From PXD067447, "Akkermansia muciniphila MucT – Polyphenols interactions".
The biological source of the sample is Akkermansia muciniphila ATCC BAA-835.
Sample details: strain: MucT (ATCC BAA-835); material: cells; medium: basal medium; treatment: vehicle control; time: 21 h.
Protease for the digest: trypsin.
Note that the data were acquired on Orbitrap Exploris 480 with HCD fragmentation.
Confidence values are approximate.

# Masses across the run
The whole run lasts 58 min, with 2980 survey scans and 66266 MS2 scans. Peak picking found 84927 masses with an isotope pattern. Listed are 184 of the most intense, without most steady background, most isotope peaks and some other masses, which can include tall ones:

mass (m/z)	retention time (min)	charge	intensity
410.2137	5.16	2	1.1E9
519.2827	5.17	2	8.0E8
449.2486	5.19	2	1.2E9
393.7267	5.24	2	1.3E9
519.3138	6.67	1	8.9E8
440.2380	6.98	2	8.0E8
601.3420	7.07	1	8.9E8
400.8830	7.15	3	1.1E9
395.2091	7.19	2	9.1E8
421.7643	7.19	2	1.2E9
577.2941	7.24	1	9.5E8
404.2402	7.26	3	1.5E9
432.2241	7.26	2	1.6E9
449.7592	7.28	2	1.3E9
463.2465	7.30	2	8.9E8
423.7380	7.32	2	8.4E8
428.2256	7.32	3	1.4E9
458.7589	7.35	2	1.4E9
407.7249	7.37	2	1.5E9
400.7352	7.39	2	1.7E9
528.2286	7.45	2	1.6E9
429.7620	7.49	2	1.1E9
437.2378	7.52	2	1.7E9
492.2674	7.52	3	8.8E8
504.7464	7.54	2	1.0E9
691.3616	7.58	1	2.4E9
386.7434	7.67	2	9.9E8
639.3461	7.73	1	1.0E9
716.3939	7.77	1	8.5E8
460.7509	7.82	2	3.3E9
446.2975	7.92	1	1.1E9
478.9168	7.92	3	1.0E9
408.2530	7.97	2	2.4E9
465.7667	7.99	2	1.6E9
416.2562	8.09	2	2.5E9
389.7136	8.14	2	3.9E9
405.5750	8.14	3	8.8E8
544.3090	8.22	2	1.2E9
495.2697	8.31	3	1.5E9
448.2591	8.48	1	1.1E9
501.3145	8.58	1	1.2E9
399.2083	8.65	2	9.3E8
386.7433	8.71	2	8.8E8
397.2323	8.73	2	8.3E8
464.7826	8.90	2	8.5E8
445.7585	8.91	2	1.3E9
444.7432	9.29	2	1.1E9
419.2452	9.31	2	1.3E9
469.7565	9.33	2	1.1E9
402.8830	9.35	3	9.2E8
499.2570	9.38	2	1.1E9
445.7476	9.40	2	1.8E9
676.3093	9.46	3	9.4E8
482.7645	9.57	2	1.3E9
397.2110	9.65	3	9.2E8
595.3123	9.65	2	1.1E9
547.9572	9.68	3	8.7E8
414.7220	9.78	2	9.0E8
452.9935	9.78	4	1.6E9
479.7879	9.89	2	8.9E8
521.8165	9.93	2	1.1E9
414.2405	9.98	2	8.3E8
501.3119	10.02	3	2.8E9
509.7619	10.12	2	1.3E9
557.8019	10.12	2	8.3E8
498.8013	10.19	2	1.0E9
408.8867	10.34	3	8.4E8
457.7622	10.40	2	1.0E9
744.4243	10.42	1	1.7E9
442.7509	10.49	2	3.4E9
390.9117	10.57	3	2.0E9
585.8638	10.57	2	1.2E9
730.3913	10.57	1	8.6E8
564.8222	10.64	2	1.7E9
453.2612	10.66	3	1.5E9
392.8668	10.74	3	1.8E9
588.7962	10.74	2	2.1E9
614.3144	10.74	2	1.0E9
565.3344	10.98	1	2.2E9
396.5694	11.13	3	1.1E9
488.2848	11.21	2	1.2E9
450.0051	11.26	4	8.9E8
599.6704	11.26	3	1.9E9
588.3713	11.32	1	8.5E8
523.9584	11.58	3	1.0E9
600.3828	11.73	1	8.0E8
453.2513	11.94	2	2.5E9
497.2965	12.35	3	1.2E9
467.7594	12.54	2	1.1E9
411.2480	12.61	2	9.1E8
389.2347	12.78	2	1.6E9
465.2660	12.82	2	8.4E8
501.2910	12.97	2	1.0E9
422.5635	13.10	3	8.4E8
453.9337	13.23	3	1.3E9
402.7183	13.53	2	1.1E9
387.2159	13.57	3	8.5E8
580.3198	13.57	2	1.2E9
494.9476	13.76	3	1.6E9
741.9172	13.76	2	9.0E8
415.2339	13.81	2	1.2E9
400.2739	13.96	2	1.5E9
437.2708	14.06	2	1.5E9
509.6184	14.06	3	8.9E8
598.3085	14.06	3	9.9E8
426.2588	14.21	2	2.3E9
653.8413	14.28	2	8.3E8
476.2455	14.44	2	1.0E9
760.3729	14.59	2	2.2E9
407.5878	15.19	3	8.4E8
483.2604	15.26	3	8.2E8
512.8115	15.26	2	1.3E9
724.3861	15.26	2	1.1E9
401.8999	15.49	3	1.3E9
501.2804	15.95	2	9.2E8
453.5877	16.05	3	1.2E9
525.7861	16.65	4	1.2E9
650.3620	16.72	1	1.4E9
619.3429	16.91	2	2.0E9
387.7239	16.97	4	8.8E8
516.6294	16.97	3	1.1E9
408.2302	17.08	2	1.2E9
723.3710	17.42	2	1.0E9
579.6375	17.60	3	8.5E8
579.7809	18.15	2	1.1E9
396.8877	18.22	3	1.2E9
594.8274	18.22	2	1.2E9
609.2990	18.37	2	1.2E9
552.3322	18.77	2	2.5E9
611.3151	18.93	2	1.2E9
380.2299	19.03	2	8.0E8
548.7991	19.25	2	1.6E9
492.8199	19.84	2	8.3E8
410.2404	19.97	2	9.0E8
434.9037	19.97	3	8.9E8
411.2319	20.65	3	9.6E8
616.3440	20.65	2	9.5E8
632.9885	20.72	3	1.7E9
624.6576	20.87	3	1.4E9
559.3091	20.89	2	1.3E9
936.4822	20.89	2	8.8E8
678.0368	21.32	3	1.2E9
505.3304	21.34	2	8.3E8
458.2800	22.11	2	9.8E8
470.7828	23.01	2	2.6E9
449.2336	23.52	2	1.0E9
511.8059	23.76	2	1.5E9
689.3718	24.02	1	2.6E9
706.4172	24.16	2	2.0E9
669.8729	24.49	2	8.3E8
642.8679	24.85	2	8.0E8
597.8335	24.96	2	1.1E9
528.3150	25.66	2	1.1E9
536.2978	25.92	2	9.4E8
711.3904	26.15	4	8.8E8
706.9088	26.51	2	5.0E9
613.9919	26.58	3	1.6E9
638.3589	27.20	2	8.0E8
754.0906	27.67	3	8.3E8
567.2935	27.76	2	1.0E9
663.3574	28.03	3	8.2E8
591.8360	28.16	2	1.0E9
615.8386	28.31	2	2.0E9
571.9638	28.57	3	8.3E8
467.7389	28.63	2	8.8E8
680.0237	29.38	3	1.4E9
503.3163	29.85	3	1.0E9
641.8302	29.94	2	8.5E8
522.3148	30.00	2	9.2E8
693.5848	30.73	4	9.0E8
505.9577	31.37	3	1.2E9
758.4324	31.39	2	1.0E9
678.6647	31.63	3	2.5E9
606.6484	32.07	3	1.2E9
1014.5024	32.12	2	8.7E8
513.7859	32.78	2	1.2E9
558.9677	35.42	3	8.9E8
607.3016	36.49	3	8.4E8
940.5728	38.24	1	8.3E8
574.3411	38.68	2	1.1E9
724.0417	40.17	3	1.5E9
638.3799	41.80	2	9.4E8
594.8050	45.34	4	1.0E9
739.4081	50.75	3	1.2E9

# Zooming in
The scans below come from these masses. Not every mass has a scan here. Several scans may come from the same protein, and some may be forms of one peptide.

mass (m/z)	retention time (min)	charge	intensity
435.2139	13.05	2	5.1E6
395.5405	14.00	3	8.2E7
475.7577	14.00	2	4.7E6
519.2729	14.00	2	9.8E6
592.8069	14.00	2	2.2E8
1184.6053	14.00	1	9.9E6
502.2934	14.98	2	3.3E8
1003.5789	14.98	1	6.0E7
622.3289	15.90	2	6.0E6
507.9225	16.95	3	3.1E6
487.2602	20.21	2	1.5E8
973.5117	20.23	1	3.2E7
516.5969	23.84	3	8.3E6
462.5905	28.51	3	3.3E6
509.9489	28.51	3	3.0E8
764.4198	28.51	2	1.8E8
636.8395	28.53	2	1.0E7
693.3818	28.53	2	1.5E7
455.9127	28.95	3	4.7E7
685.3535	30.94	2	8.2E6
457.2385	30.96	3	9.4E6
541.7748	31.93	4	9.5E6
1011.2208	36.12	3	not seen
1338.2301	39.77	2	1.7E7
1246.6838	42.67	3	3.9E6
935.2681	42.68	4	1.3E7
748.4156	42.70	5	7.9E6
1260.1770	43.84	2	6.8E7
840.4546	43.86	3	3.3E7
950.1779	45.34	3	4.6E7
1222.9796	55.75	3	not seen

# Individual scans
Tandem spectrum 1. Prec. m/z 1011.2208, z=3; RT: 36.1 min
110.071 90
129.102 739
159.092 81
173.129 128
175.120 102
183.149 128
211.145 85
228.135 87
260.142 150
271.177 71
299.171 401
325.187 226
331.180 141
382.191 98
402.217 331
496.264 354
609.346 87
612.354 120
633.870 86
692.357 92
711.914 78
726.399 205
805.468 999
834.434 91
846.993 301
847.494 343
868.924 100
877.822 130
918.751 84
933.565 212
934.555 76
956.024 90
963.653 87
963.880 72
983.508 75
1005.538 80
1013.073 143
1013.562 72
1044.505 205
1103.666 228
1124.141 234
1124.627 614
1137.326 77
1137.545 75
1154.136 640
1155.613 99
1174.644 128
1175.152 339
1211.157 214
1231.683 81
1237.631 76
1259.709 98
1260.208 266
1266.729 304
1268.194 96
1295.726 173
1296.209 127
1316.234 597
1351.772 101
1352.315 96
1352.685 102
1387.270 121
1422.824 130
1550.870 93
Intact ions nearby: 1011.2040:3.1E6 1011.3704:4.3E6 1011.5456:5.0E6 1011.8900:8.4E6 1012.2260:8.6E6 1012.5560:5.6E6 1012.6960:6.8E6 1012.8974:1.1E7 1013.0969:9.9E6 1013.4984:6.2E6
Likeliest peptide: AGQDAAGLTPAASLDPLASVAPDLVAKRAER
ID confidence: 60%
Annotation:
847.494: y16^2 13C
1175.152: y23^2 13C
846.993: y16^2
1260.208: y25^2 13C
1124.141: y22^2
1174.644: y23^2
175.120: y1
1259.709: y25^2
1005.538: prec-NH3^3

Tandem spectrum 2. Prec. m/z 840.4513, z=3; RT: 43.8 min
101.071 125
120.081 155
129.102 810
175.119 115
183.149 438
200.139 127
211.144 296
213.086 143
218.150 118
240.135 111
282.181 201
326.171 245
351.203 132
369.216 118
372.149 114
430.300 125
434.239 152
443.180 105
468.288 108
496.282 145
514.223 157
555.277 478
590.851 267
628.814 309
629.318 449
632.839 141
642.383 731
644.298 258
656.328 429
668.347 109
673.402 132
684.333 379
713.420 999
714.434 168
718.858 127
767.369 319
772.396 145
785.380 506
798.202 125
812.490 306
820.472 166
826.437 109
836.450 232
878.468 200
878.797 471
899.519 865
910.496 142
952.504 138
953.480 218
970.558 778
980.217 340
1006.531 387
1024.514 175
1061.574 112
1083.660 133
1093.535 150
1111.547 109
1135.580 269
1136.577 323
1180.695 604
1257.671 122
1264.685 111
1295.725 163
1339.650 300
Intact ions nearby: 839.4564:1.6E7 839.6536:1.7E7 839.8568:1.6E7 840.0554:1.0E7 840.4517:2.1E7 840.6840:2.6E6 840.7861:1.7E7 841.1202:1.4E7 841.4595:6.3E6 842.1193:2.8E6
Likeliest peptide: AGQDAAGLTPAASLDPLASVAPDLVAK
ID confidence: 99%
Annotation:
713.420: y7
899.519: y9
129.102: y1-H2O
970.558: y10
642.383: y6
1180.695: y12
785.380: b9
555.277: int(PAASLD)
183.149: int(PL-CO)
684.333: b8
767.369: b9-H2O
812.490: y8
1339.650: b15
211.144: int(PL)
590.851: y12^2
326.171: int(LDP)
953.480: b11
282.181: int(PLA)
1024.514: b12
1295.725: y13
514.223: b6
1093.535: b13-H2O
213.086: int(DP)
200.139: y2-H2O
430.300: y4
101.071: a2
369.216: int(GLTP)
218.150: y2
372.149: b4
240.135: int(PAA)
1111.547: b13

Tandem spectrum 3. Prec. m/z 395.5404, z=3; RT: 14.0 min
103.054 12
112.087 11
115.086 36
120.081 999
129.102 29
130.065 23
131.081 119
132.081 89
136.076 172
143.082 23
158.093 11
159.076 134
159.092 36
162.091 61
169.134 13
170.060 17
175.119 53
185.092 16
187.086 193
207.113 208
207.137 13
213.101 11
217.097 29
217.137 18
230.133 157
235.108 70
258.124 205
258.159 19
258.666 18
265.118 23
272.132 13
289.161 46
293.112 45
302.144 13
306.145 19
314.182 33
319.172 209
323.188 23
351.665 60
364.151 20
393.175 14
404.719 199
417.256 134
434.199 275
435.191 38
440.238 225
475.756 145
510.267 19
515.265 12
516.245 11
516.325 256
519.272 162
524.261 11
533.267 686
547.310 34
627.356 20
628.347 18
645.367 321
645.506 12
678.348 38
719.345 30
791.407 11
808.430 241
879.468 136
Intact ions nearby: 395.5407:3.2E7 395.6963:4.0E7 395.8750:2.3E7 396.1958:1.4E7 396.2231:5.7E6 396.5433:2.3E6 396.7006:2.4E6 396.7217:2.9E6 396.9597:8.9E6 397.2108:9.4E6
Likeliest peptide: FSAAYEVKNR
ID confidence: 99%
Annotation:
120.081: immonium F
645.367: y5
516.325: y4
808.430: y6
440.238: y7^2
207.113: a2
404.719: y6^2
136.076: immonium Y
519.272: y9^2
475.756: y8^2
879.468: y7
159.076: int(SA)
417.256: y3
131.081: int(SA-CO)
235.108: b2
175.119: y1
289.161: y2
293.112: int(YE)
115.086: int(AA-CO)
314.182: y5-H2O^2
217.097: b2-H2O
143.082: int(AA)
323.188: y5^2
265.118: int(YE-CO)
364.151: int(AYE)
627.356: y5-H2O
510.267: y9-H2O^2
306.145: b3
258.666: y4^2
628.347: y5-NH3
393.175: int(SAAY)
272.132: y2-NH3
791.407: y6-NH3
112.087: immonium R-NH3
158.093: y1-NH3
Apparently also in the isolation window: AWVDSGR (2+, m/z 395.70): b2 258.124, y3 319.172, y4 434.199, y5 533.267, y6 719.345

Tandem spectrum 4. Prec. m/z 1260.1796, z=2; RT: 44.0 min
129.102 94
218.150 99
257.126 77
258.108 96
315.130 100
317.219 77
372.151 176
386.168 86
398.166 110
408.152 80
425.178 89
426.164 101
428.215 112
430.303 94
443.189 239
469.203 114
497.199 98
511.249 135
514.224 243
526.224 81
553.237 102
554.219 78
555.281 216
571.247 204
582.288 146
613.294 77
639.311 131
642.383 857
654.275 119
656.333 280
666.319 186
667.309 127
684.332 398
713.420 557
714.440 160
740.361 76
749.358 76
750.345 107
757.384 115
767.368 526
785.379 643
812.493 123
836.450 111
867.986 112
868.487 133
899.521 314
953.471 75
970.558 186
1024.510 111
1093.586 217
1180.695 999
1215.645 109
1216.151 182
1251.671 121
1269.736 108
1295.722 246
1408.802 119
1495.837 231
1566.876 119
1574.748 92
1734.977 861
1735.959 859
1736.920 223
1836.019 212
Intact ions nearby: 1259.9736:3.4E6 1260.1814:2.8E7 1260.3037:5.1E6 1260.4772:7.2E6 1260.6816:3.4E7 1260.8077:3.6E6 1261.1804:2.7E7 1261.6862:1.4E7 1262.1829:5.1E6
The same neutral mass as scan 2, in a different charge state and at about the same time. Recurring here: that scan's y4, y6, y7, y8, y9, y10, y12 and y13.
Likeliest peptide: AGQDAAGLTPAASLDPLASVAPDLVAK
ID confidence: 99%
Annotation:
1180.695: y12
1734.977: y18
642.383: y6
785.379: b9
713.420: y7
767.368: b9-H2O
684.332: b8
899.521: y9
656.333: a8
1295.722: y13
514.224: b6
443.189: b5
1495.837: y15
555.281: int(PAASLD)
1836.019: y19
571.247: b7
666.319: b8-H2O
970.558: y10
1216.151: y26-NH3^2
372.151: b4
868.487: y18^2 13C
667.309: b8-NH3
812.493: y8
1566.876: y16
1408.802: y14
757.384: a9
867.986: y18^2
1024.510: b12
1215.645: y26-H2O^2
553.237: b7-H2O
426.164: b5-NH3
315.130: int(QDA)
218.150: y2
497.199: b6-NH3
258.108: int(DAA)
430.303: y4
129.102: y1-H2O
425.178: b5-H2O
386.168: int(QDAA)
554.219: b7-NH3
317.219: y3
257.126: b3
953.471: b11

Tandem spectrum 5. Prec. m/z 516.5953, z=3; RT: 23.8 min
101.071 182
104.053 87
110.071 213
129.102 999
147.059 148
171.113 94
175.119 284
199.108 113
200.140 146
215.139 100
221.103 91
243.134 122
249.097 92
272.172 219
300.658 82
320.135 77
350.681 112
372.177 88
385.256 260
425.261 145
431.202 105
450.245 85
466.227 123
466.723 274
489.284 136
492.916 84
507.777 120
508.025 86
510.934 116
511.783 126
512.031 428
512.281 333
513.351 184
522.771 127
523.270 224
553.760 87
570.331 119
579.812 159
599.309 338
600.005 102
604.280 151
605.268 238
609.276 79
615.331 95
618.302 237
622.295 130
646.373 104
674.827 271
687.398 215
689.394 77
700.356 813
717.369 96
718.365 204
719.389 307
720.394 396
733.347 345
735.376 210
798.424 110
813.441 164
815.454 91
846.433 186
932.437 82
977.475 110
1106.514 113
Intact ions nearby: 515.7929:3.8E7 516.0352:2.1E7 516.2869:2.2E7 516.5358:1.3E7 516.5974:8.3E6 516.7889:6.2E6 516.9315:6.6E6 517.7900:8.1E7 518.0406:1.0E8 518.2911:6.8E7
Likeliest peptide: AKLEEMLDEAKDR
ID confidence: 99%
Annotation:
733.347: y6
175.119: y1
674.827: y11^2
846.433: y7
200.140: b2
489.284: y4
1106.514: y9
977.475: y8
553.760: y9^2
104.053: immonium M
492.916: y12^3
300.658: y5-H2O^2
609.276: y10-H2O^2

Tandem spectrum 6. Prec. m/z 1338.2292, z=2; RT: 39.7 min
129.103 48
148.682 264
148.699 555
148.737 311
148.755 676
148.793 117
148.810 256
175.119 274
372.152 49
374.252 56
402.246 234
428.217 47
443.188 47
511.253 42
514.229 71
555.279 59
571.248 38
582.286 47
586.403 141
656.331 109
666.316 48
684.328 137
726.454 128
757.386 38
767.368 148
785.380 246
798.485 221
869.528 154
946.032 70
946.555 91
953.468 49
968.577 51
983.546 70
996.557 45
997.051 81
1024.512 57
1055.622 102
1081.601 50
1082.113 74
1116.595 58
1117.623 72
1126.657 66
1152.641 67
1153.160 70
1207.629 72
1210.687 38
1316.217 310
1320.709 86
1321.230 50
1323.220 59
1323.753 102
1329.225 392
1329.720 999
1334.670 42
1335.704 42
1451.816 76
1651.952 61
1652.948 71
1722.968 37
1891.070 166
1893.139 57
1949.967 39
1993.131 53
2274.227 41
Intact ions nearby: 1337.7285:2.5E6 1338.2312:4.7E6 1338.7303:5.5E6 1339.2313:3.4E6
Compared with scan 4, the neutral mass is about 156.10 Da heavier. Recurring here: scan 4's b4, b5, b6, b7, b8, b9, b11 and b12. Shifted by that mass: scan 4's y2 to 374.252 (y3 here), y4 to 586.403 (y5 here), y6 to 798.485 (y7 here), y7 to 869.528 (y8 here), y8 to 968.577 (y9 here).
Likeliest peptide: AGQDAAGLTPAASLDPLASVAPDLVAKR
ID confidence: 99%
Annotation:
1329.720: prec-NH3^2
1329.225: prec-H2O^2
175.119: y1
785.380: b9
798.485: y7
1891.070: y19
869.528: y8
767.368: b9-H2O
586.403: y5
684.328: b8
656.331: a8
1055.622: y10
997.051: y20^2 13C
1451.816: y14
1652.948: y16 13C
514.229: b6
946.032: y19^2
1152.641: y24^2
1126.657: y11
1651.952: y16
555.279: int(PAASLD)
1024.512: b12
374.252: y3
968.577: y9
1081.601: y22^2
372.152: b4
953.468: b11
666.316: b8-H2O
443.188: b5
996.557: y20^2
571.248: b7
757.386: a9
1722.968: y17

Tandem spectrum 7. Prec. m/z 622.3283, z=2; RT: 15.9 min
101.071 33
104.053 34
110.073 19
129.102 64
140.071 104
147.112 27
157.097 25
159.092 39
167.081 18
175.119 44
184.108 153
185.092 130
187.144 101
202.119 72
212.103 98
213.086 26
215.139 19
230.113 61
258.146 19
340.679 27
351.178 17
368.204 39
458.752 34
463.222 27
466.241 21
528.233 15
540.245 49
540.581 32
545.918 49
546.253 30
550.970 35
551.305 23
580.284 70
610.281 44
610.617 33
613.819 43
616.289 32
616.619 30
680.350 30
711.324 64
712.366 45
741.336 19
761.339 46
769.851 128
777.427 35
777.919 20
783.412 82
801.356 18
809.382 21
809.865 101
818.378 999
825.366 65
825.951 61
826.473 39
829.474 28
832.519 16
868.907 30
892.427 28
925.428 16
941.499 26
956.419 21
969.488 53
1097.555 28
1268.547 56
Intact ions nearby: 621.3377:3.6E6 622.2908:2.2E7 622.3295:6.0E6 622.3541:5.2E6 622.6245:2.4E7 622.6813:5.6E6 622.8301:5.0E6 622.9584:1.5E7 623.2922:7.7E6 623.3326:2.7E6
Likeliest peptide: NRAALGEAWQK
ID confidence: 90%
Annotation:
783.412: b8
129.102: y1-H2O
969.488: b9
712.366: b7
613.819: prec-NH3^2
159.092: immonium W
101.071: immonium Q
1097.555: b10
147.112: y1
941.499: a9
258.146: y2-NH3
Apparently also in the isolation window: QTPGGRPTNMNMNQYR (3+, m/z 622.29): y1 175.119, b2 230.113, y3 466.241, y4 580.284, y5 711.324, y6 825.366, y10 1268.547

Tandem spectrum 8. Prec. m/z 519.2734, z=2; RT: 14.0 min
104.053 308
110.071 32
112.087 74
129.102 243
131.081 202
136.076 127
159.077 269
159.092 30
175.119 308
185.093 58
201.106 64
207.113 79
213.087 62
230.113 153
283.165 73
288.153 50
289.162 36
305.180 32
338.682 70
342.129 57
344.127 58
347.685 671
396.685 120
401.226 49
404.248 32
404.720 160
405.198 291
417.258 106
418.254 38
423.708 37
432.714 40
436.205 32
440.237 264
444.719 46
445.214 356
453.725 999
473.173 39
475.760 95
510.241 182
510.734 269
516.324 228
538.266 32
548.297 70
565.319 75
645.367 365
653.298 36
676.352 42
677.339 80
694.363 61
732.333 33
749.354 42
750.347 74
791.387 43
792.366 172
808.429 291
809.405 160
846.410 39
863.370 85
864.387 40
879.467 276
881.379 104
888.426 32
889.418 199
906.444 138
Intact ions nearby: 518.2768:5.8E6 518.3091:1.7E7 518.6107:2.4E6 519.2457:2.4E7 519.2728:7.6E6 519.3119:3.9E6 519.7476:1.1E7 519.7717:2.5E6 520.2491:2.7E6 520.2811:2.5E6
Compared with scan 3, this peptide measures about 147.07 Da lighter. The two peak together, so the shorter may have broken off the longer in the ion source. Recurring here: that scan's y3, y4, y5, y6, y6^2, y7, y7^2 and y8^2. Moved by the same mass: that scan's b3 to 159.077 (b2 here).
Likeliest peptide: SAAYEVKNR
ID confidence: 99%
Annotation:
645.367: y5
175.119: y1
808.429: y6
879.467: y7
159.077: b2
440.237: y7^2
516.324: y4
131.081: a2
404.720: y6^2
230.113: b3
136.076: immonium Y
417.258: y3
475.760: y8^2
112.087: immonium R-NH3
423.708: b8-NH3^2
289.162: y2

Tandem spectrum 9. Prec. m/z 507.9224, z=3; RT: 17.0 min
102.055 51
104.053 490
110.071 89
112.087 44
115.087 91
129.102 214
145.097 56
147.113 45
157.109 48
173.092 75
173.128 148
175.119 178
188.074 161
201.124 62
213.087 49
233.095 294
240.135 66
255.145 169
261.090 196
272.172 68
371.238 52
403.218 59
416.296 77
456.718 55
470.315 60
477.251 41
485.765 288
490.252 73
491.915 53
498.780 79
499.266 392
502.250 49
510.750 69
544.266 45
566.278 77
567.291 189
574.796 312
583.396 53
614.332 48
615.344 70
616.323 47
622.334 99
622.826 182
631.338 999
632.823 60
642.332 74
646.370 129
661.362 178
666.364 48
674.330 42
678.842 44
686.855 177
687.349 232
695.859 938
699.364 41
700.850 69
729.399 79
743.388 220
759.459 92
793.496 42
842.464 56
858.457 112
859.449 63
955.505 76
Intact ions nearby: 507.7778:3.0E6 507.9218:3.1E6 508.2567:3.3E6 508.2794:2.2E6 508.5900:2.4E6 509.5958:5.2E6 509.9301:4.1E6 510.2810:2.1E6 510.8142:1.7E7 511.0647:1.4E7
Likeliest peptide: MEISRENMDRLK
ID confidence: 90%
Annotation:
631.338: y10^2
695.859: y11^2
104.053: immonium M
574.796: y9^2
233.095: a2
687.349: y11-NH3^2
129.102: y1-H2O
261.090: b2
622.826: y10-NH3^2
686.855: y11-H2O^2
173.128: int(IS-CO)
622.334: y10-H2O^2
416.296: y3
566.278: y9-NH3^2
201.124: int(IS)
102.055: immonium E
502.250: prec-NH3^3
147.113: y1
112.087: immonium R-NH3
Apparently also in the isolation window: RELGWTPR (2+, m/z 507.78): y1 175.119, y2 272.172, y5 616.323, b5 642.332, y6 729.399, b6 743.388

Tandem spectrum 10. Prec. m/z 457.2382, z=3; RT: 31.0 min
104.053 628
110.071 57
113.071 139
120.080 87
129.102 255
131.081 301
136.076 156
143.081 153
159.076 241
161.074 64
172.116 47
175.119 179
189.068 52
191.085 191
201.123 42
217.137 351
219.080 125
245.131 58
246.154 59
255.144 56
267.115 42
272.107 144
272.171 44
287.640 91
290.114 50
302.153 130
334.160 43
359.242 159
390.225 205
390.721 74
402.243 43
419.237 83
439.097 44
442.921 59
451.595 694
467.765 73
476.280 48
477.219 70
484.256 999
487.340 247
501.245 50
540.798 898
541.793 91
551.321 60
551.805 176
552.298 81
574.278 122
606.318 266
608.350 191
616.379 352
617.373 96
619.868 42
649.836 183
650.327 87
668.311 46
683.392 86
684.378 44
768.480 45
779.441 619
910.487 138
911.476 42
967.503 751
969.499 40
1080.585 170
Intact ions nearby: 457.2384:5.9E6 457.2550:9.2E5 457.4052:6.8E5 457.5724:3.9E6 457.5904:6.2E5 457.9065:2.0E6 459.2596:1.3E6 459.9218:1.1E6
Likeliest peptide: ASMLGMYEKLAR
ID confidence: 99%
Annotation:
484.256: y8^2
540.798: y9^2
967.503: y8
104.053: immonium M
779.441: y6
616.379: y5
217.137: int(ML-CO)
131.081: a2
606.318: y10^2
487.340: y4
159.076: b2
390.225: y6^2
191.085: int(SM-CO)
649.836: y11^2
175.119: y1
1080.585: y9
359.242: y3
136.076: immonium Y
272.107: b3-H2O
910.487: y7
302.153: int(MLG)
219.080: int(SM)
161.074: int(GM-CO)
246.154: y2
245.131: int(ML)
189.068: int(GM)
290.114: b3

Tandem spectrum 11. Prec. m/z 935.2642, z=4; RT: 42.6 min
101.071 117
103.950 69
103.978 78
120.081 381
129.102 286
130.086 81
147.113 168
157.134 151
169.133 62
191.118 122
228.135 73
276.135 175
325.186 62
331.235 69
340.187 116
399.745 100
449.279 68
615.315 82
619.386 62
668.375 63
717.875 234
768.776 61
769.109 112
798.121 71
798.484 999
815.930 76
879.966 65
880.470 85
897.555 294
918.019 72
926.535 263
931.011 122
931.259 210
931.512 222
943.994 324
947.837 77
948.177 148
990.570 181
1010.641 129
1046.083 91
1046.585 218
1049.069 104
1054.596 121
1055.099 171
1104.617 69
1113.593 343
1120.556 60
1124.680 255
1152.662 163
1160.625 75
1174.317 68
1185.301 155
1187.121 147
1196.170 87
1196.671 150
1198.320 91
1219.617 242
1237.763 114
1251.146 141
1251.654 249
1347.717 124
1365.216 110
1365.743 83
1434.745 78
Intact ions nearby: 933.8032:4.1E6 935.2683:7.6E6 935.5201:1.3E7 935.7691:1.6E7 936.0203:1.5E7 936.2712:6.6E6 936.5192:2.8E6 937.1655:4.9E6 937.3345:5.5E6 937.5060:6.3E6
Likeliest peptide: AFGMEVLRESVKSPVQGAPLEFQLNLVPVRDALK
ID confidence: 99%
Annotation:
798.484: y7
120.081: immonium F
1113.593: b21^2
943.994: b18^2
897.555: y8
129.102: y1-H2O
926.535: y16^2
1124.680: y10
1251.654: b23^2 13C
1219.617: b11
717.875: b13^2
931.512: prec-NH3^4 13C2
1046.585: y19-NH3^2 13C
931.259: prec-NH3^4 13C
990.570: y18^2
276.135: b3
1055.099: y19^2 13C
147.113: y1
1152.662: y21^2
1196.671: y22^2 13C
948.177: b26^3 13C
1187.121: b22^2
1251.146: b23^2
1010.641: y9
1347.717: b12
191.118: a2
931.011: prec-NH3^4
1054.596: y19^2
101.071: immonium Q
340.187: int(PLE)
1237.763: y11
769.109: y21^3 13C
1049.069: b20^2
399.745: y7^2
1046.083: y19-NH3^2
1196.170: y22^2
880.470: b16^2 13C
615.315: int(PLEFQ)
130.086: y1-NH3
1434.745: b13
947.837: b26^3
815.930: b15^2
228.135: int(VQ)
918.019: y16-NH3^2
331.235: y3
449.279: y8^2
879.966: b16^2
325.186: int(PVQ)
619.386: y11^2
768.776: y21^3
1120.556: b10

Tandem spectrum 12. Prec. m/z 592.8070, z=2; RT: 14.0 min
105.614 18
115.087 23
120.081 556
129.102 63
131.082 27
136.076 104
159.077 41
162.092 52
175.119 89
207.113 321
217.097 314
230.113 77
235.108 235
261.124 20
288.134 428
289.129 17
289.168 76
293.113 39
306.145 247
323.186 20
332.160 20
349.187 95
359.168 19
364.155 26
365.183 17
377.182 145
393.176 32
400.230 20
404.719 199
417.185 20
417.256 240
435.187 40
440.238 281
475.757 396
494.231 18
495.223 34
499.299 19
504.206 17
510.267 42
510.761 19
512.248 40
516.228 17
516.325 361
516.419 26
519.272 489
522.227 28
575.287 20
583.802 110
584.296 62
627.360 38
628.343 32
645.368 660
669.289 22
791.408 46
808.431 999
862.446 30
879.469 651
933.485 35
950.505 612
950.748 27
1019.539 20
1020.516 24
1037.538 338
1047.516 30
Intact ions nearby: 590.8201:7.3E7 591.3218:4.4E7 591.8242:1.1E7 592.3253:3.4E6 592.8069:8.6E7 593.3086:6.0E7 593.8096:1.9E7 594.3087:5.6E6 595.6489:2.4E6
Same neutral mass as scan 3, in a different charge state and at about the same time. Recurring here: scan 3's y5, y5^2, y6, y6^2, y7, y7^2, y8^2 and y9^2.
Likeliest peptide: FSAAYEVKNR
ID confidence: 99%
Annotation:
808.431: y6
645.368: y5
879.469: y7
950.505: y8
120.081: immonium F
519.272: y9^2
288.134: b3-H2O
475.757: y8^2
516.325: y4
1037.538: y9
207.113: a2
217.097: b2-H2O
440.238: y7^2
306.145: b3
417.256: y3
235.108: b2
404.719: y6^2
377.182: b4
583.802: prec-H2O^2
136.076: immonium Y
349.187: a4
175.119: y1
230.113: int(SAA)
584.296: prec-NH3^2
791.408: y6-NH3
510.267: y9-H2O^2
159.077: int(SA)
435.187: int(AAYE)
293.113: int(YE)
627.360: y5-H2O
933.485: y8-NH3
393.176: int(SAAY)
628.343: y5-NH3
862.446: y7-NH3
131.082: int(SA-CO)
1020.516: y9-NH3
669.289: b6
400.230: y3-NH3
323.186: y5^2
499.299: y4-NH3
510.761: y9-NH3^2
359.168: b4-H2O

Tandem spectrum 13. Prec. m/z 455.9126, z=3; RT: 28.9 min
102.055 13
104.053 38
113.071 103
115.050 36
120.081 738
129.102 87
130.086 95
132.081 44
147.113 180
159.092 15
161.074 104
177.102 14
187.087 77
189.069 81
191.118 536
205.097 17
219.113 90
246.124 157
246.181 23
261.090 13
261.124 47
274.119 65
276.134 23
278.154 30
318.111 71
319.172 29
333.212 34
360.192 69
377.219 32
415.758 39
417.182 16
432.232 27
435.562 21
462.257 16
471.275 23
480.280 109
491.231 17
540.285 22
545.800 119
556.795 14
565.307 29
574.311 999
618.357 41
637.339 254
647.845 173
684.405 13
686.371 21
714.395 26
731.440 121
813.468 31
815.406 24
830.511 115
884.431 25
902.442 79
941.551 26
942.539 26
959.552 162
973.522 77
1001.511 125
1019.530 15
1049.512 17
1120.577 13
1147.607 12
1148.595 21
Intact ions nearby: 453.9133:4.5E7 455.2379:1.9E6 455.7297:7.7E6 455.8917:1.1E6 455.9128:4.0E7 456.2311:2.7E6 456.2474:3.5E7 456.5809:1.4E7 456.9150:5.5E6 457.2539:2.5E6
Likeliest peptide: AFGMEVLRESVK
ID confidence: 99%
Annotation:
574.311: y10^2
120.081: immonium F
191.118: a2
147.113: y1
647.845: y11^2
959.552: y8
731.440: y6
545.800: y9^2
830.511: y7
480.280: y8^2
161.074: int(GM-CO)
130.086: y1-NH3
219.113: b2
129.102: y1-H2O
189.069: int(GM)
318.111: int(GME)
618.357: y5
415.758: y7^2
104.053: immonium M
333.212: y3
565.307: y10-H2O^2
432.232: y11^3
246.181: y2
276.134: b3
471.275: y8-H2O^2
205.097: int(FG)
462.257: y4
417.182: int(GMEV)
177.102: int(FG-CO)
261.090: int(ME)
102.055: immonium E
1147.607: y10

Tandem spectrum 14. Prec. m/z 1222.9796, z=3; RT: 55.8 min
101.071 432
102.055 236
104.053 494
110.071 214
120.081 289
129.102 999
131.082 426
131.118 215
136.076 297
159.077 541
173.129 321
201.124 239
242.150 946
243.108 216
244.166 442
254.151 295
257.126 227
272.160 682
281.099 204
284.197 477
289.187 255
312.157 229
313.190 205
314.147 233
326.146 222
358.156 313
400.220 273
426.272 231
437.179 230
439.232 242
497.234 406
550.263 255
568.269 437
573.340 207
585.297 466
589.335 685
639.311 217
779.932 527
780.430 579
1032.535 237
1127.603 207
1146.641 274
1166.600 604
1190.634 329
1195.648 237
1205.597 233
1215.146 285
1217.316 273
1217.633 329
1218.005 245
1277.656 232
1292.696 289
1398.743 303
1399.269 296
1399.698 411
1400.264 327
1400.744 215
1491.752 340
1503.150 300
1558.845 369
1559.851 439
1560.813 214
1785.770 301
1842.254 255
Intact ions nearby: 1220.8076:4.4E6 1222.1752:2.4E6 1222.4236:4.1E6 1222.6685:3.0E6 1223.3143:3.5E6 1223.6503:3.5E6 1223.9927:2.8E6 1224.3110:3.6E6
Likeliest peptide: LGIAALFPKEMGMMAGVYDIPGIMKSVQNLNMVK
ID confidence: 60%
Annotation:
129.102: y1-H2O
780.430: y14^2 13C
779.932: y14^2
104.053: immonium M
284.197: b3
1559.851: y14 13C
101.071: immonium Q
1558.845: y14
136.076: immonium Y
120.081: immonium F
102.055: immonium E
426.272: b5

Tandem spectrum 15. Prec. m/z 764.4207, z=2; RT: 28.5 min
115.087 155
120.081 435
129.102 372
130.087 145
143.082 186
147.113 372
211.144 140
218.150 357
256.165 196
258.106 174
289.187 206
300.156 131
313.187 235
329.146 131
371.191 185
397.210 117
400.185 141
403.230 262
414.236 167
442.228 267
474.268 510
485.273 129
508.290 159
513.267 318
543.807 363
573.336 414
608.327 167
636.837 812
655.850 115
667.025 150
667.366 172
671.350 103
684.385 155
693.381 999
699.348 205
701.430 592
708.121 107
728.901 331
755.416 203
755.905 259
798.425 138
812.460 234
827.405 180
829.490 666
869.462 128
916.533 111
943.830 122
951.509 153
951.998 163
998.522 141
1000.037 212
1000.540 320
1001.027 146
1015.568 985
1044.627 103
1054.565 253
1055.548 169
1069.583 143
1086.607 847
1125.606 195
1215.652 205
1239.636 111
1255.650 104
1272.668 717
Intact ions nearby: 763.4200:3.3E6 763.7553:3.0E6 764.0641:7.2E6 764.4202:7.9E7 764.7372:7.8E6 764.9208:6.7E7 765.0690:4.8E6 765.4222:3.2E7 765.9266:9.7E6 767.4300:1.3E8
Likeliest peptide: AALGEAWQKVANAAK
ID confidence: 99%
Annotation:
693.381: y13^2
1015.568: y9
1086.607: y10
636.837: y12^2
1272.668: y12
829.490: y8
701.430: y7
474.268: y5
573.336: y6
129.102: y1-H2O
147.113: y1
543.807: y10^2
218.150: y2
728.901: y14^2
513.267: b6
442.228: b5
403.230: y4
755.905: prec-NH3^2
1054.565: b10
313.187: b4
812.460: y8-NH3
289.187: y3
1215.652: y11
699.348: b7
755.416: prec-H2O^2
256.165: b3
1125.606: b11
143.082: b2
371.191: int(ALGE)
827.405: b8
414.236: a5
608.327: y11^2
508.290: y9^2
115.087: a2
130.087: y1-NH3
1069.583: y10-NH3
300.156: int(LGE)
485.273: a6
655.850: b13^2
1239.636: b12
1255.650: y12-NH3
671.350: a7

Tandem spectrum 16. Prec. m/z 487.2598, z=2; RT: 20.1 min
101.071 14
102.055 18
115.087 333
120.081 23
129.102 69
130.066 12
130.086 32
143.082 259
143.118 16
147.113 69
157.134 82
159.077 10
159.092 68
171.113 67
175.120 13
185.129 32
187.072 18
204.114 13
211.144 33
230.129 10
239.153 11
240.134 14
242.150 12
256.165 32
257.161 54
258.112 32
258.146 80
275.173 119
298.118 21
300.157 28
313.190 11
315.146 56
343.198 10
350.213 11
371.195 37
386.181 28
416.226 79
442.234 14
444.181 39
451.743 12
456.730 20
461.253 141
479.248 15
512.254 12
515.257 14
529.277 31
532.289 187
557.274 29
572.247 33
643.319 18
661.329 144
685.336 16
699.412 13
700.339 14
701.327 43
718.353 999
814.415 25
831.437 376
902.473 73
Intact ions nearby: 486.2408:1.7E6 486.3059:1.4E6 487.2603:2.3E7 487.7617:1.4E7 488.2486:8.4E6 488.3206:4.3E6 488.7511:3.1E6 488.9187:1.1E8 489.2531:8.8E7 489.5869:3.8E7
Relative to scan 15, this peptide measures about 554.32 Da lighter. The peaks in common include that scan's b2, b3, b4, b5 and y1. Moved by the same mass: scan 15's y8 to 275.173 (y2 here), y9 to 461.253 (y3 here), y10 to 532.289 (y4 here), y11 to 661.329 (y5 here), y12 to 718.353 (y6 here).
Likeliest peptide: AALGEAWQK
ID confidence: 99%
Annotation:
718.353: y6
831.437: y7
115.087: a2
143.082: b2
532.289: y4
661.329: y5
461.253: y3
275.173: y2
157.134: int(AL-CO)
258.146: y2-NH3
416.226: y7^2
902.473: y8
129.102: y1-H2O
147.113: y1
159.092: immonium W
171.113: int(LG)
315.146: int(WQ)
257.161: y2-H2O
701.327: y6-NH3
371.195: int(ALGE)
256.165: b3
185.129: int(AL)
130.086: y1-NH3
300.157: int(LGE)
386.181: int(AWQ)
814.415: y7-NH3
643.319: y5-H2O
102.055: immonium E
187.072: int(GE)
143.118: int(LG-CO)
515.257: y4-NH3
442.234: b5
101.071: immonium Q
700.339: y6-H2O
242.150: int(ALG)
451.743: y8^2
313.190: b4
159.077: int(GE-CO)

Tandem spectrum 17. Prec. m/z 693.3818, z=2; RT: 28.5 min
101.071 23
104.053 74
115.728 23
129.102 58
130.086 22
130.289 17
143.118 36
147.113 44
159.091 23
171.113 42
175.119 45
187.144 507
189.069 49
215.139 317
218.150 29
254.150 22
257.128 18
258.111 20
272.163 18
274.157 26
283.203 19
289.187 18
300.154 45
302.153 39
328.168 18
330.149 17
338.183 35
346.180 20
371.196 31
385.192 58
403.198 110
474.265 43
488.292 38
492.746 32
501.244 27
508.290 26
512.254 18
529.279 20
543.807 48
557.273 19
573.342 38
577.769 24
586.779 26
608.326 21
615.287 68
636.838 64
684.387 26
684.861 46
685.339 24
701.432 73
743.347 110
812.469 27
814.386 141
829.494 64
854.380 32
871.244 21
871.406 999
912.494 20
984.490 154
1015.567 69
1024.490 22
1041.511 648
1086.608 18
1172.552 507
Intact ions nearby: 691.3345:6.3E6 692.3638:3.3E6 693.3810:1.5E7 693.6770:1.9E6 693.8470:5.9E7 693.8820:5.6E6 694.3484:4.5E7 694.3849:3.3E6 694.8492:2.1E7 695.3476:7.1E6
Relative to scan 15, this peptide measures about 142.08 Da lighter. The two peak together, so the shorter may have broken off the longer in the ion source. Shared peaks include that scan's y7, y8, y9, y9^2, y10, y10^2, y11^2 and y12^2. Moved by the same mass: that scan's b4 to 171.113 (b2 here), b5 to 300.154 (b3 here), b6 to 371.196 (b4 here), b7 to 557.273 (b5 here), b8 to 685.339 (b6 here).
Likeliest peptide: LGEAWQKVANAAK
ID confidence: 99%
Annotation:
701.432: y7
1015.567: y9
636.838: y12^2
829.494: y8
129.102: y1-H2O
543.807: y10^2
684.861: prec-NH3^2
300.154: b3
147.113: y1
474.265: y5
171.113: b2
573.342: y6
143.118: a2
371.196: b4
218.150: y2
812.469: y8-NH3
508.290: y9^2
685.339: b6
101.071: immonium Q
159.091: immonium W
130.086: y1-NH3
608.326: y11^2
912.494: b8
529.279: a5
557.273: b5
272.163: a3
289.187: y3
1086.608: y10

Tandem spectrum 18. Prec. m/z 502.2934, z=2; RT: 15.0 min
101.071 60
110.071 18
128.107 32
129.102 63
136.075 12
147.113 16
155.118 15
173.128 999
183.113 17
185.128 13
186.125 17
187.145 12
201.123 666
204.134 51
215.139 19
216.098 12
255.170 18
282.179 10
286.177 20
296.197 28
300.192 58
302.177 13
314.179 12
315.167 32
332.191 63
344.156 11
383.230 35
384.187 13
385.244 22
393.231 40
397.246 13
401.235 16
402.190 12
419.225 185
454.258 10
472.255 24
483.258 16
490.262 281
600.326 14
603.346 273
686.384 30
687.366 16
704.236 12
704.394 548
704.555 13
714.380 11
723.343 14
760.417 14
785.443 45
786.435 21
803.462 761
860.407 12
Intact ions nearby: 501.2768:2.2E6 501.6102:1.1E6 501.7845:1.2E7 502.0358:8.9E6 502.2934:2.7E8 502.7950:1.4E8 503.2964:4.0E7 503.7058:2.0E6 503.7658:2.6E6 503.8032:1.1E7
Likeliest peptide: TVVTLASQGK
ID confidence: 99%
Annotation:
173.128: a2
803.462: y8
201.123: b2
704.394: y7
490.262: y5
603.346: y6
419.225: y4
332.191: y3
129.102: y1-H2O
101.071: immonium Q
300.192: b3
204.134: y2
393.231: y8-H2O^2
383.230: b4-H2O
315.167: y3-NH3
686.384: y7-H2O
472.255: y5-H2O
385.244: int(VTLA)
786.435: y8-NH3
286.177: int(TLA)
215.139: int(TL)
183.113: b2-H2O
186.125: y2-H2O
687.366: y7-NH3
401.235: b4
147.113: y1
302.177: y6^2
185.128: int(LA)
187.145: int(TL-CO)
216.098: int(SQ)
344.156: int(ASQG)
282.179: b3-H2O

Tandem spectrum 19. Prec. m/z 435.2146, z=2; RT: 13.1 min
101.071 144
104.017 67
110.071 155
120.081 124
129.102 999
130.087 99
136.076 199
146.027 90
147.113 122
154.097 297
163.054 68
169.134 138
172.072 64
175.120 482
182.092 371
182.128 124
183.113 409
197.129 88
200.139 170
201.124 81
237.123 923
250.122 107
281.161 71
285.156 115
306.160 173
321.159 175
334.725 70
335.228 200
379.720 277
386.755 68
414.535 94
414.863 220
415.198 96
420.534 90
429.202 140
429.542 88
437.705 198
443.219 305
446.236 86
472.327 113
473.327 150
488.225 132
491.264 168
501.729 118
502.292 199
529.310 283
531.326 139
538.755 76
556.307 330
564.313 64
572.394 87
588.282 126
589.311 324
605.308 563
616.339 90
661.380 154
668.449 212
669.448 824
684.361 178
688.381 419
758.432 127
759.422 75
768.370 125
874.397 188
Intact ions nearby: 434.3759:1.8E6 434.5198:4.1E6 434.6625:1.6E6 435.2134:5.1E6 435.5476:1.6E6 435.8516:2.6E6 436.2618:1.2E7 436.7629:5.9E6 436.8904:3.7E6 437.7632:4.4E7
Likeliest peptide: TYNGLACK
ID confidence: 99%
Annotation:
129.102: y1-H2O
237.123: a2
605.308: y6
136.076: immonium Y
321.159: y3
491.264: y5
588.282: y6-NH3
768.370: y7
147.113: y1
250.122: y2
130.087: y1-NH3

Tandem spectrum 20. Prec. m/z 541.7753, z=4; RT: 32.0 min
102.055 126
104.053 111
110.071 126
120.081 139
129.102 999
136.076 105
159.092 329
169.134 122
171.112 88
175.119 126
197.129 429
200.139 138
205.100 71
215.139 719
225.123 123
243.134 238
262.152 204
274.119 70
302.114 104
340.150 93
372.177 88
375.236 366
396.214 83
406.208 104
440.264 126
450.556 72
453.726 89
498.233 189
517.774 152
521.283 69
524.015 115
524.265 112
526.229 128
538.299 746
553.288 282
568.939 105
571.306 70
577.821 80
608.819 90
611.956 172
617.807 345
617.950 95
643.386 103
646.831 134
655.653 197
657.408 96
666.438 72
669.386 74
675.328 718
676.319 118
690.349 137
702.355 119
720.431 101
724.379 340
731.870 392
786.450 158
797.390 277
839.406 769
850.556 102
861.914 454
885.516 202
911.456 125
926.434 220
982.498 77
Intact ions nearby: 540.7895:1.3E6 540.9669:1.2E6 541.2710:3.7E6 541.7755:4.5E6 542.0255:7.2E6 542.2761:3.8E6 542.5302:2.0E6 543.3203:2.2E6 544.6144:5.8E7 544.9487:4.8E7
Against scan 5, the neutral mass is about 616.31 Da heavier. The peaks in common include that scan's b2 and y1. Moved by the same mass, divided by the ion's charge: that scan's y9^2 to 861.914 (y14^2 here).
Likeliest peptide: AKLEEMLDEAKDRMEISR
ID confidence: 99%
Annotation:
675.328: y11^2
861.914: y14^2
731.870: y12^2
375.236: y3
553.288: y9^2
797.390: y13^2
926.434: y15^2
262.152: y2
655.653: y16^3
517.774: y8^2
200.139: b2
102.055: immonium E
175.119: y1
702.355: b6
524.015: y17^4
524.265: y17^4 13C
104.053: immonium M
453.726: y7^2
372.177: int(LEE)
396.214: y6^2
450.556: y11^3
571.306: b5

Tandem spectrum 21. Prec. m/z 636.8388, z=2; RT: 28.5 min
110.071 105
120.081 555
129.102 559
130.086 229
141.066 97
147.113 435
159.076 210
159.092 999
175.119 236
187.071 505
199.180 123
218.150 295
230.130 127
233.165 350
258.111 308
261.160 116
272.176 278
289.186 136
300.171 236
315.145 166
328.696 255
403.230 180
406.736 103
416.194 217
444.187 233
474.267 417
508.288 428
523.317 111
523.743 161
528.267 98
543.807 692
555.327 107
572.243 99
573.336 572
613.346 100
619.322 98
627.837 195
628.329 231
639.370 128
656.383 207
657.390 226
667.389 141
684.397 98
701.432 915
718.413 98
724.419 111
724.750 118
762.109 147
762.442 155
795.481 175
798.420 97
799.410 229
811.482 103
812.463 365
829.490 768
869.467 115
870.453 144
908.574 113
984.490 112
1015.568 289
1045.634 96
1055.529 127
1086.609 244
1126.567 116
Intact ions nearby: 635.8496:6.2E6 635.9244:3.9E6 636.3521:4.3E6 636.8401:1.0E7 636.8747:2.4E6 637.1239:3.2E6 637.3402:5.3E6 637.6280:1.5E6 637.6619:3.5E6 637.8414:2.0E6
Against scan 17, the neutral mass is about 113.09 Da lighter. The two peak together, so the shorter may have broken off the longer in the ion source. Recurring here: scan 17's y5, y6, y7, y8, y9, y9^2, y10 and y10^2. Shifted by that mass: scan 17's b3 to 187.071 (b2 here), b4 to 258.111 (b3 here), b5 to 444.187 (b4 here), b6 to 572.243 (b5 here), b8 to 799.410 (b7 here).
Likeliest peptide: GEAWQKVANAAK
ID confidence: 99%
Annotation:
159.092: immonium W
701.432: y7
829.490: y8
543.807: y10^2
573.336: y6
129.102: y1-H2O
187.071: b2
147.113: y1
508.288: y9^2
474.267: y5
812.463: y8-NH3
258.111: b3
218.150: y2
1015.568: y9
1086.609: y10
444.187: b4
628.329: prec-NH3^2
130.086: y1-NH3
799.410: b7
416.194: a4
159.076: a2
627.837: prec-H2O^2
403.230: y4
315.145: int(WQ)
870.453: b8
289.186: y3
1055.529: b10
1126.567: b11
984.490: b9
406.736: y8-NH3^2
572.243: b5
528.267: b10^2

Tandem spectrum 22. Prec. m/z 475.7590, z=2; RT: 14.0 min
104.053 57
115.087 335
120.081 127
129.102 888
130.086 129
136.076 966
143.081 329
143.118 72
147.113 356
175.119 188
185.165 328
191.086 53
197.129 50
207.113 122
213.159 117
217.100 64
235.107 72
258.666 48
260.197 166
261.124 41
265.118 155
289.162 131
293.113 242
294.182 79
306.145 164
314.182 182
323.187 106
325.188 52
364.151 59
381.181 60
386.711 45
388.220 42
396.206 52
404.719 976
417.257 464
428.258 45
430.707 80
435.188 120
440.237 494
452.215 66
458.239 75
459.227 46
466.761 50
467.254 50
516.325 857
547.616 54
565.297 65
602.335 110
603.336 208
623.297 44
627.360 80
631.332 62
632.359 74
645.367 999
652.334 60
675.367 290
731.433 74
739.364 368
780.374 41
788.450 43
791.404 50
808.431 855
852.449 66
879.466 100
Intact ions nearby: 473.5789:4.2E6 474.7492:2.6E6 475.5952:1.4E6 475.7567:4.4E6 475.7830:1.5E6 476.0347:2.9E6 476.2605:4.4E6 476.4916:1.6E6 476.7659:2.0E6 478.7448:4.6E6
Relative to scan 8, this peptide measures about 87.03 Da lighter. The two peak together, so the shorter may have broken off the longer in the ion source. Recurring here: scan 8's y2, y3, y4, y5, y6, y6^2, y7 and y7^2. Moved by the same mass: that scan's b3 to 143.081 (b2 here).
Likeliest peptide: AAYEVKNR
ID confidence: 99%
Annotation:
645.367: y5
404.719: y6^2
136.076: immonium Y
516.325: y4
808.431: y6
440.237: y7^2
417.257: y3
115.087: a2
143.081: b2
293.113: int(YE)
175.119: y1
314.182: y5-H2O^2
306.145: b3
265.118: int(YE-CO)
289.162: y2
207.113: int(AY-CO)
435.188: b4
323.187: y5^2
879.466: y7
627.360: y5-H2O
235.107: int(AY)
364.151: int(AYE)
396.206: y6-NH3^2
791.404: y6-NH3
258.666: y4^2

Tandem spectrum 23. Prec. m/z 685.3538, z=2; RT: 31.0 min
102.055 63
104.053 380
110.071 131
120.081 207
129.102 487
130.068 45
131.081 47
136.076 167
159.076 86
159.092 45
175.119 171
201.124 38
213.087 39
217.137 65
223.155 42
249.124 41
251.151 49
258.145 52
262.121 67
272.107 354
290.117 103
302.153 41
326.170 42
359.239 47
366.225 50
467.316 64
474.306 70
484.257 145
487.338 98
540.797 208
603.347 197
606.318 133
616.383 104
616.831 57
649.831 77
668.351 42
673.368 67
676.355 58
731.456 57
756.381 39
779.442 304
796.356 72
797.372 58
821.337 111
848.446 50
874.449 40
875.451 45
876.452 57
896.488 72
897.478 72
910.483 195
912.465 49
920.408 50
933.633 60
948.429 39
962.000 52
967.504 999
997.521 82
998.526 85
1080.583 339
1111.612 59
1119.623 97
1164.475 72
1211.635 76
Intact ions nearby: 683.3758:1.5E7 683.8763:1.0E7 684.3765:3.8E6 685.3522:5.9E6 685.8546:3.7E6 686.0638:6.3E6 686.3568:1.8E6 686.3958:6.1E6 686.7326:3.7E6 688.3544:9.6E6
The same neutral mass as scan 10, at another charge and at about the same time. Recurring here: scan 10's y6, y7, y8, y8^2, y9, y9^2, y10^2 and y11^2.
Likeliest peptide: ASMLGMYEKLAR
ID confidence: 99%
Annotation:
967.504: y8
104.053: immonium M
272.107: b3-H2O
1080.583: y9
779.442: y6
540.797: y9^2
910.483: y7
175.119: y1
136.076: immonium Y
484.257: y8^2
606.318: y10^2
616.383: y5
290.117: b3
487.338: y4
159.076: b2
649.831: y11^2
1211.635: y10
262.121: a3
102.055: immonium E
258.145: int(EK)
359.239: y3
131.081: a2
302.153: int(MLG)
Apparently also in the isolation window: ERFGSEDVEDTKLSADDLKELVSR (4+, m/z 685.34): y4 474.306, y5 603.347, b7 821.337, b8 920.408, b10 1164.475

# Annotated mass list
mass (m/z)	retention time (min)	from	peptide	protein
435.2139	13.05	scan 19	TYNGLACK	Uncharacterized protein (B2UNY1)
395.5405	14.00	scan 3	FSAAYEVKNR	Uncharacterized protein (B2UNY1)
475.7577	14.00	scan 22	AAYEVKNR	Uncharacterized protein (B2UNY1)
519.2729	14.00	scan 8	SAAYEVKNR	Uncharacterized protein (B2UNY1)
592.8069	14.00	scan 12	FSAAYEVKNR	Uncharacterized protein (B2UNY1)
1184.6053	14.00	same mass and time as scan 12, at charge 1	FSAAYEVKNR	Uncharacterized protein (B2UNY1)
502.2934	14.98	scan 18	TVVTLASQGK	Uncharacterized protein (B2UNY1)
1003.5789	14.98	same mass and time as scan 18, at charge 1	TVVTLASQGK	Uncharacterized protein (B2UNY1)
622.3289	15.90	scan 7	NRAALGEAWQK	Uncharacterized protein (B2UNY1)
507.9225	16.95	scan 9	MEISRENMDRLK	Uncharacterized protein (B2UNY1)
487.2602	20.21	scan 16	AALGEAWQK	Uncharacterized protein (B2UNY1)
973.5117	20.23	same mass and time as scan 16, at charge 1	AALGEAWQK	Uncharacterized protein (B2UNY1)
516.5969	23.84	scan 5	AKLEEMLDEAKDR	Uncharacterized protein (B2UNY1)
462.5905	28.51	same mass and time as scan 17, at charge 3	LGEAWQKVANAAK	Uncharacterized protein (B2UNY1)
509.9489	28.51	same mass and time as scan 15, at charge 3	AALGEAWQKVANAAK	Uncharacterized protein (B2UNY1)
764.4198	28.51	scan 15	AALGEAWQKVANAAK	Uncharacterized protein (B2UNY1)
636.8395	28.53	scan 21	GEAWQKVANAAK	Uncharacterized protein (B2UNY1)
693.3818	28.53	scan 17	LGEAWQKVANAAK	Uncharacterized protein (B2UNY1)
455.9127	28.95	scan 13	AFGMEVLRESVK	Uncharacterized protein (B2UNY1)
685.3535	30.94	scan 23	ASMLGMYEKLAR	Uncharacterized protein (B2UNY1)
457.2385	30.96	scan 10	ASMLGMYEKLAR	Uncharacterized protein (B2UNY1)
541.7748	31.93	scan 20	AKLEEMLDEAKDRMEISR	Uncharacterized protein (B2UNY1)
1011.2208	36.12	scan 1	AGQDAAGLTPAASLDPLASVAPDLVAKRAER (uncertain)	Uncharacterized protein (B2UNY1), if the peptide is right
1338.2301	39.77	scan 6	AGQDAAGLTPAASLDPLASVAPDLVAKR	Uncharacterized protein (B2UNY1)
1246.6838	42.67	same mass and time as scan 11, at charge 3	AFGMEVLRESVKSPVQGAPLEFQLNLVPVRDALK	Uncharacterized protein (B2UNY1)
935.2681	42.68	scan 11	AFGMEVLRESVKSPVQGAPLEFQLNLVPVRDALK	Uncharacterized protein (B2UNY1)
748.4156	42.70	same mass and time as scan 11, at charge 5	AFGMEVLRESVKSPVQGAPLEFQLNLVPVRDALK	Uncharacterized protein (B2UNY1)
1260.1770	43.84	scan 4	AGQDAAGLTPAASLDPLASVAPDLVAK	Uncharacterized protein (B2UNY1)
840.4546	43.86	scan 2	AGQDAAGLTPAASLDPLASVAPDLVAK	Uncharacterized protein (B2UNY1)
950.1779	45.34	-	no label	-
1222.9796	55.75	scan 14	LGIAALFPKEMGMMAGVYDIPGIMKSVQNLNMVK (uncertain)	Uncharacterized protein (B2UNY1), if the peptide is right

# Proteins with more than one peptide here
- Scans 2, 3, 4, 5, 6, 7, 8, 9, 10, 11, 12, 13, 15, 16, 17, 18, 19, 20, 21, 22 and 23: 18 peptides of Uncharacterized protein (Amuc_0513, B2UNY1). These scans cover residues 32-59, 256-263, 274-298, 416-427, 571-605 and 651-684 of its 733 residues. Scans 1 and 14 may belong here too.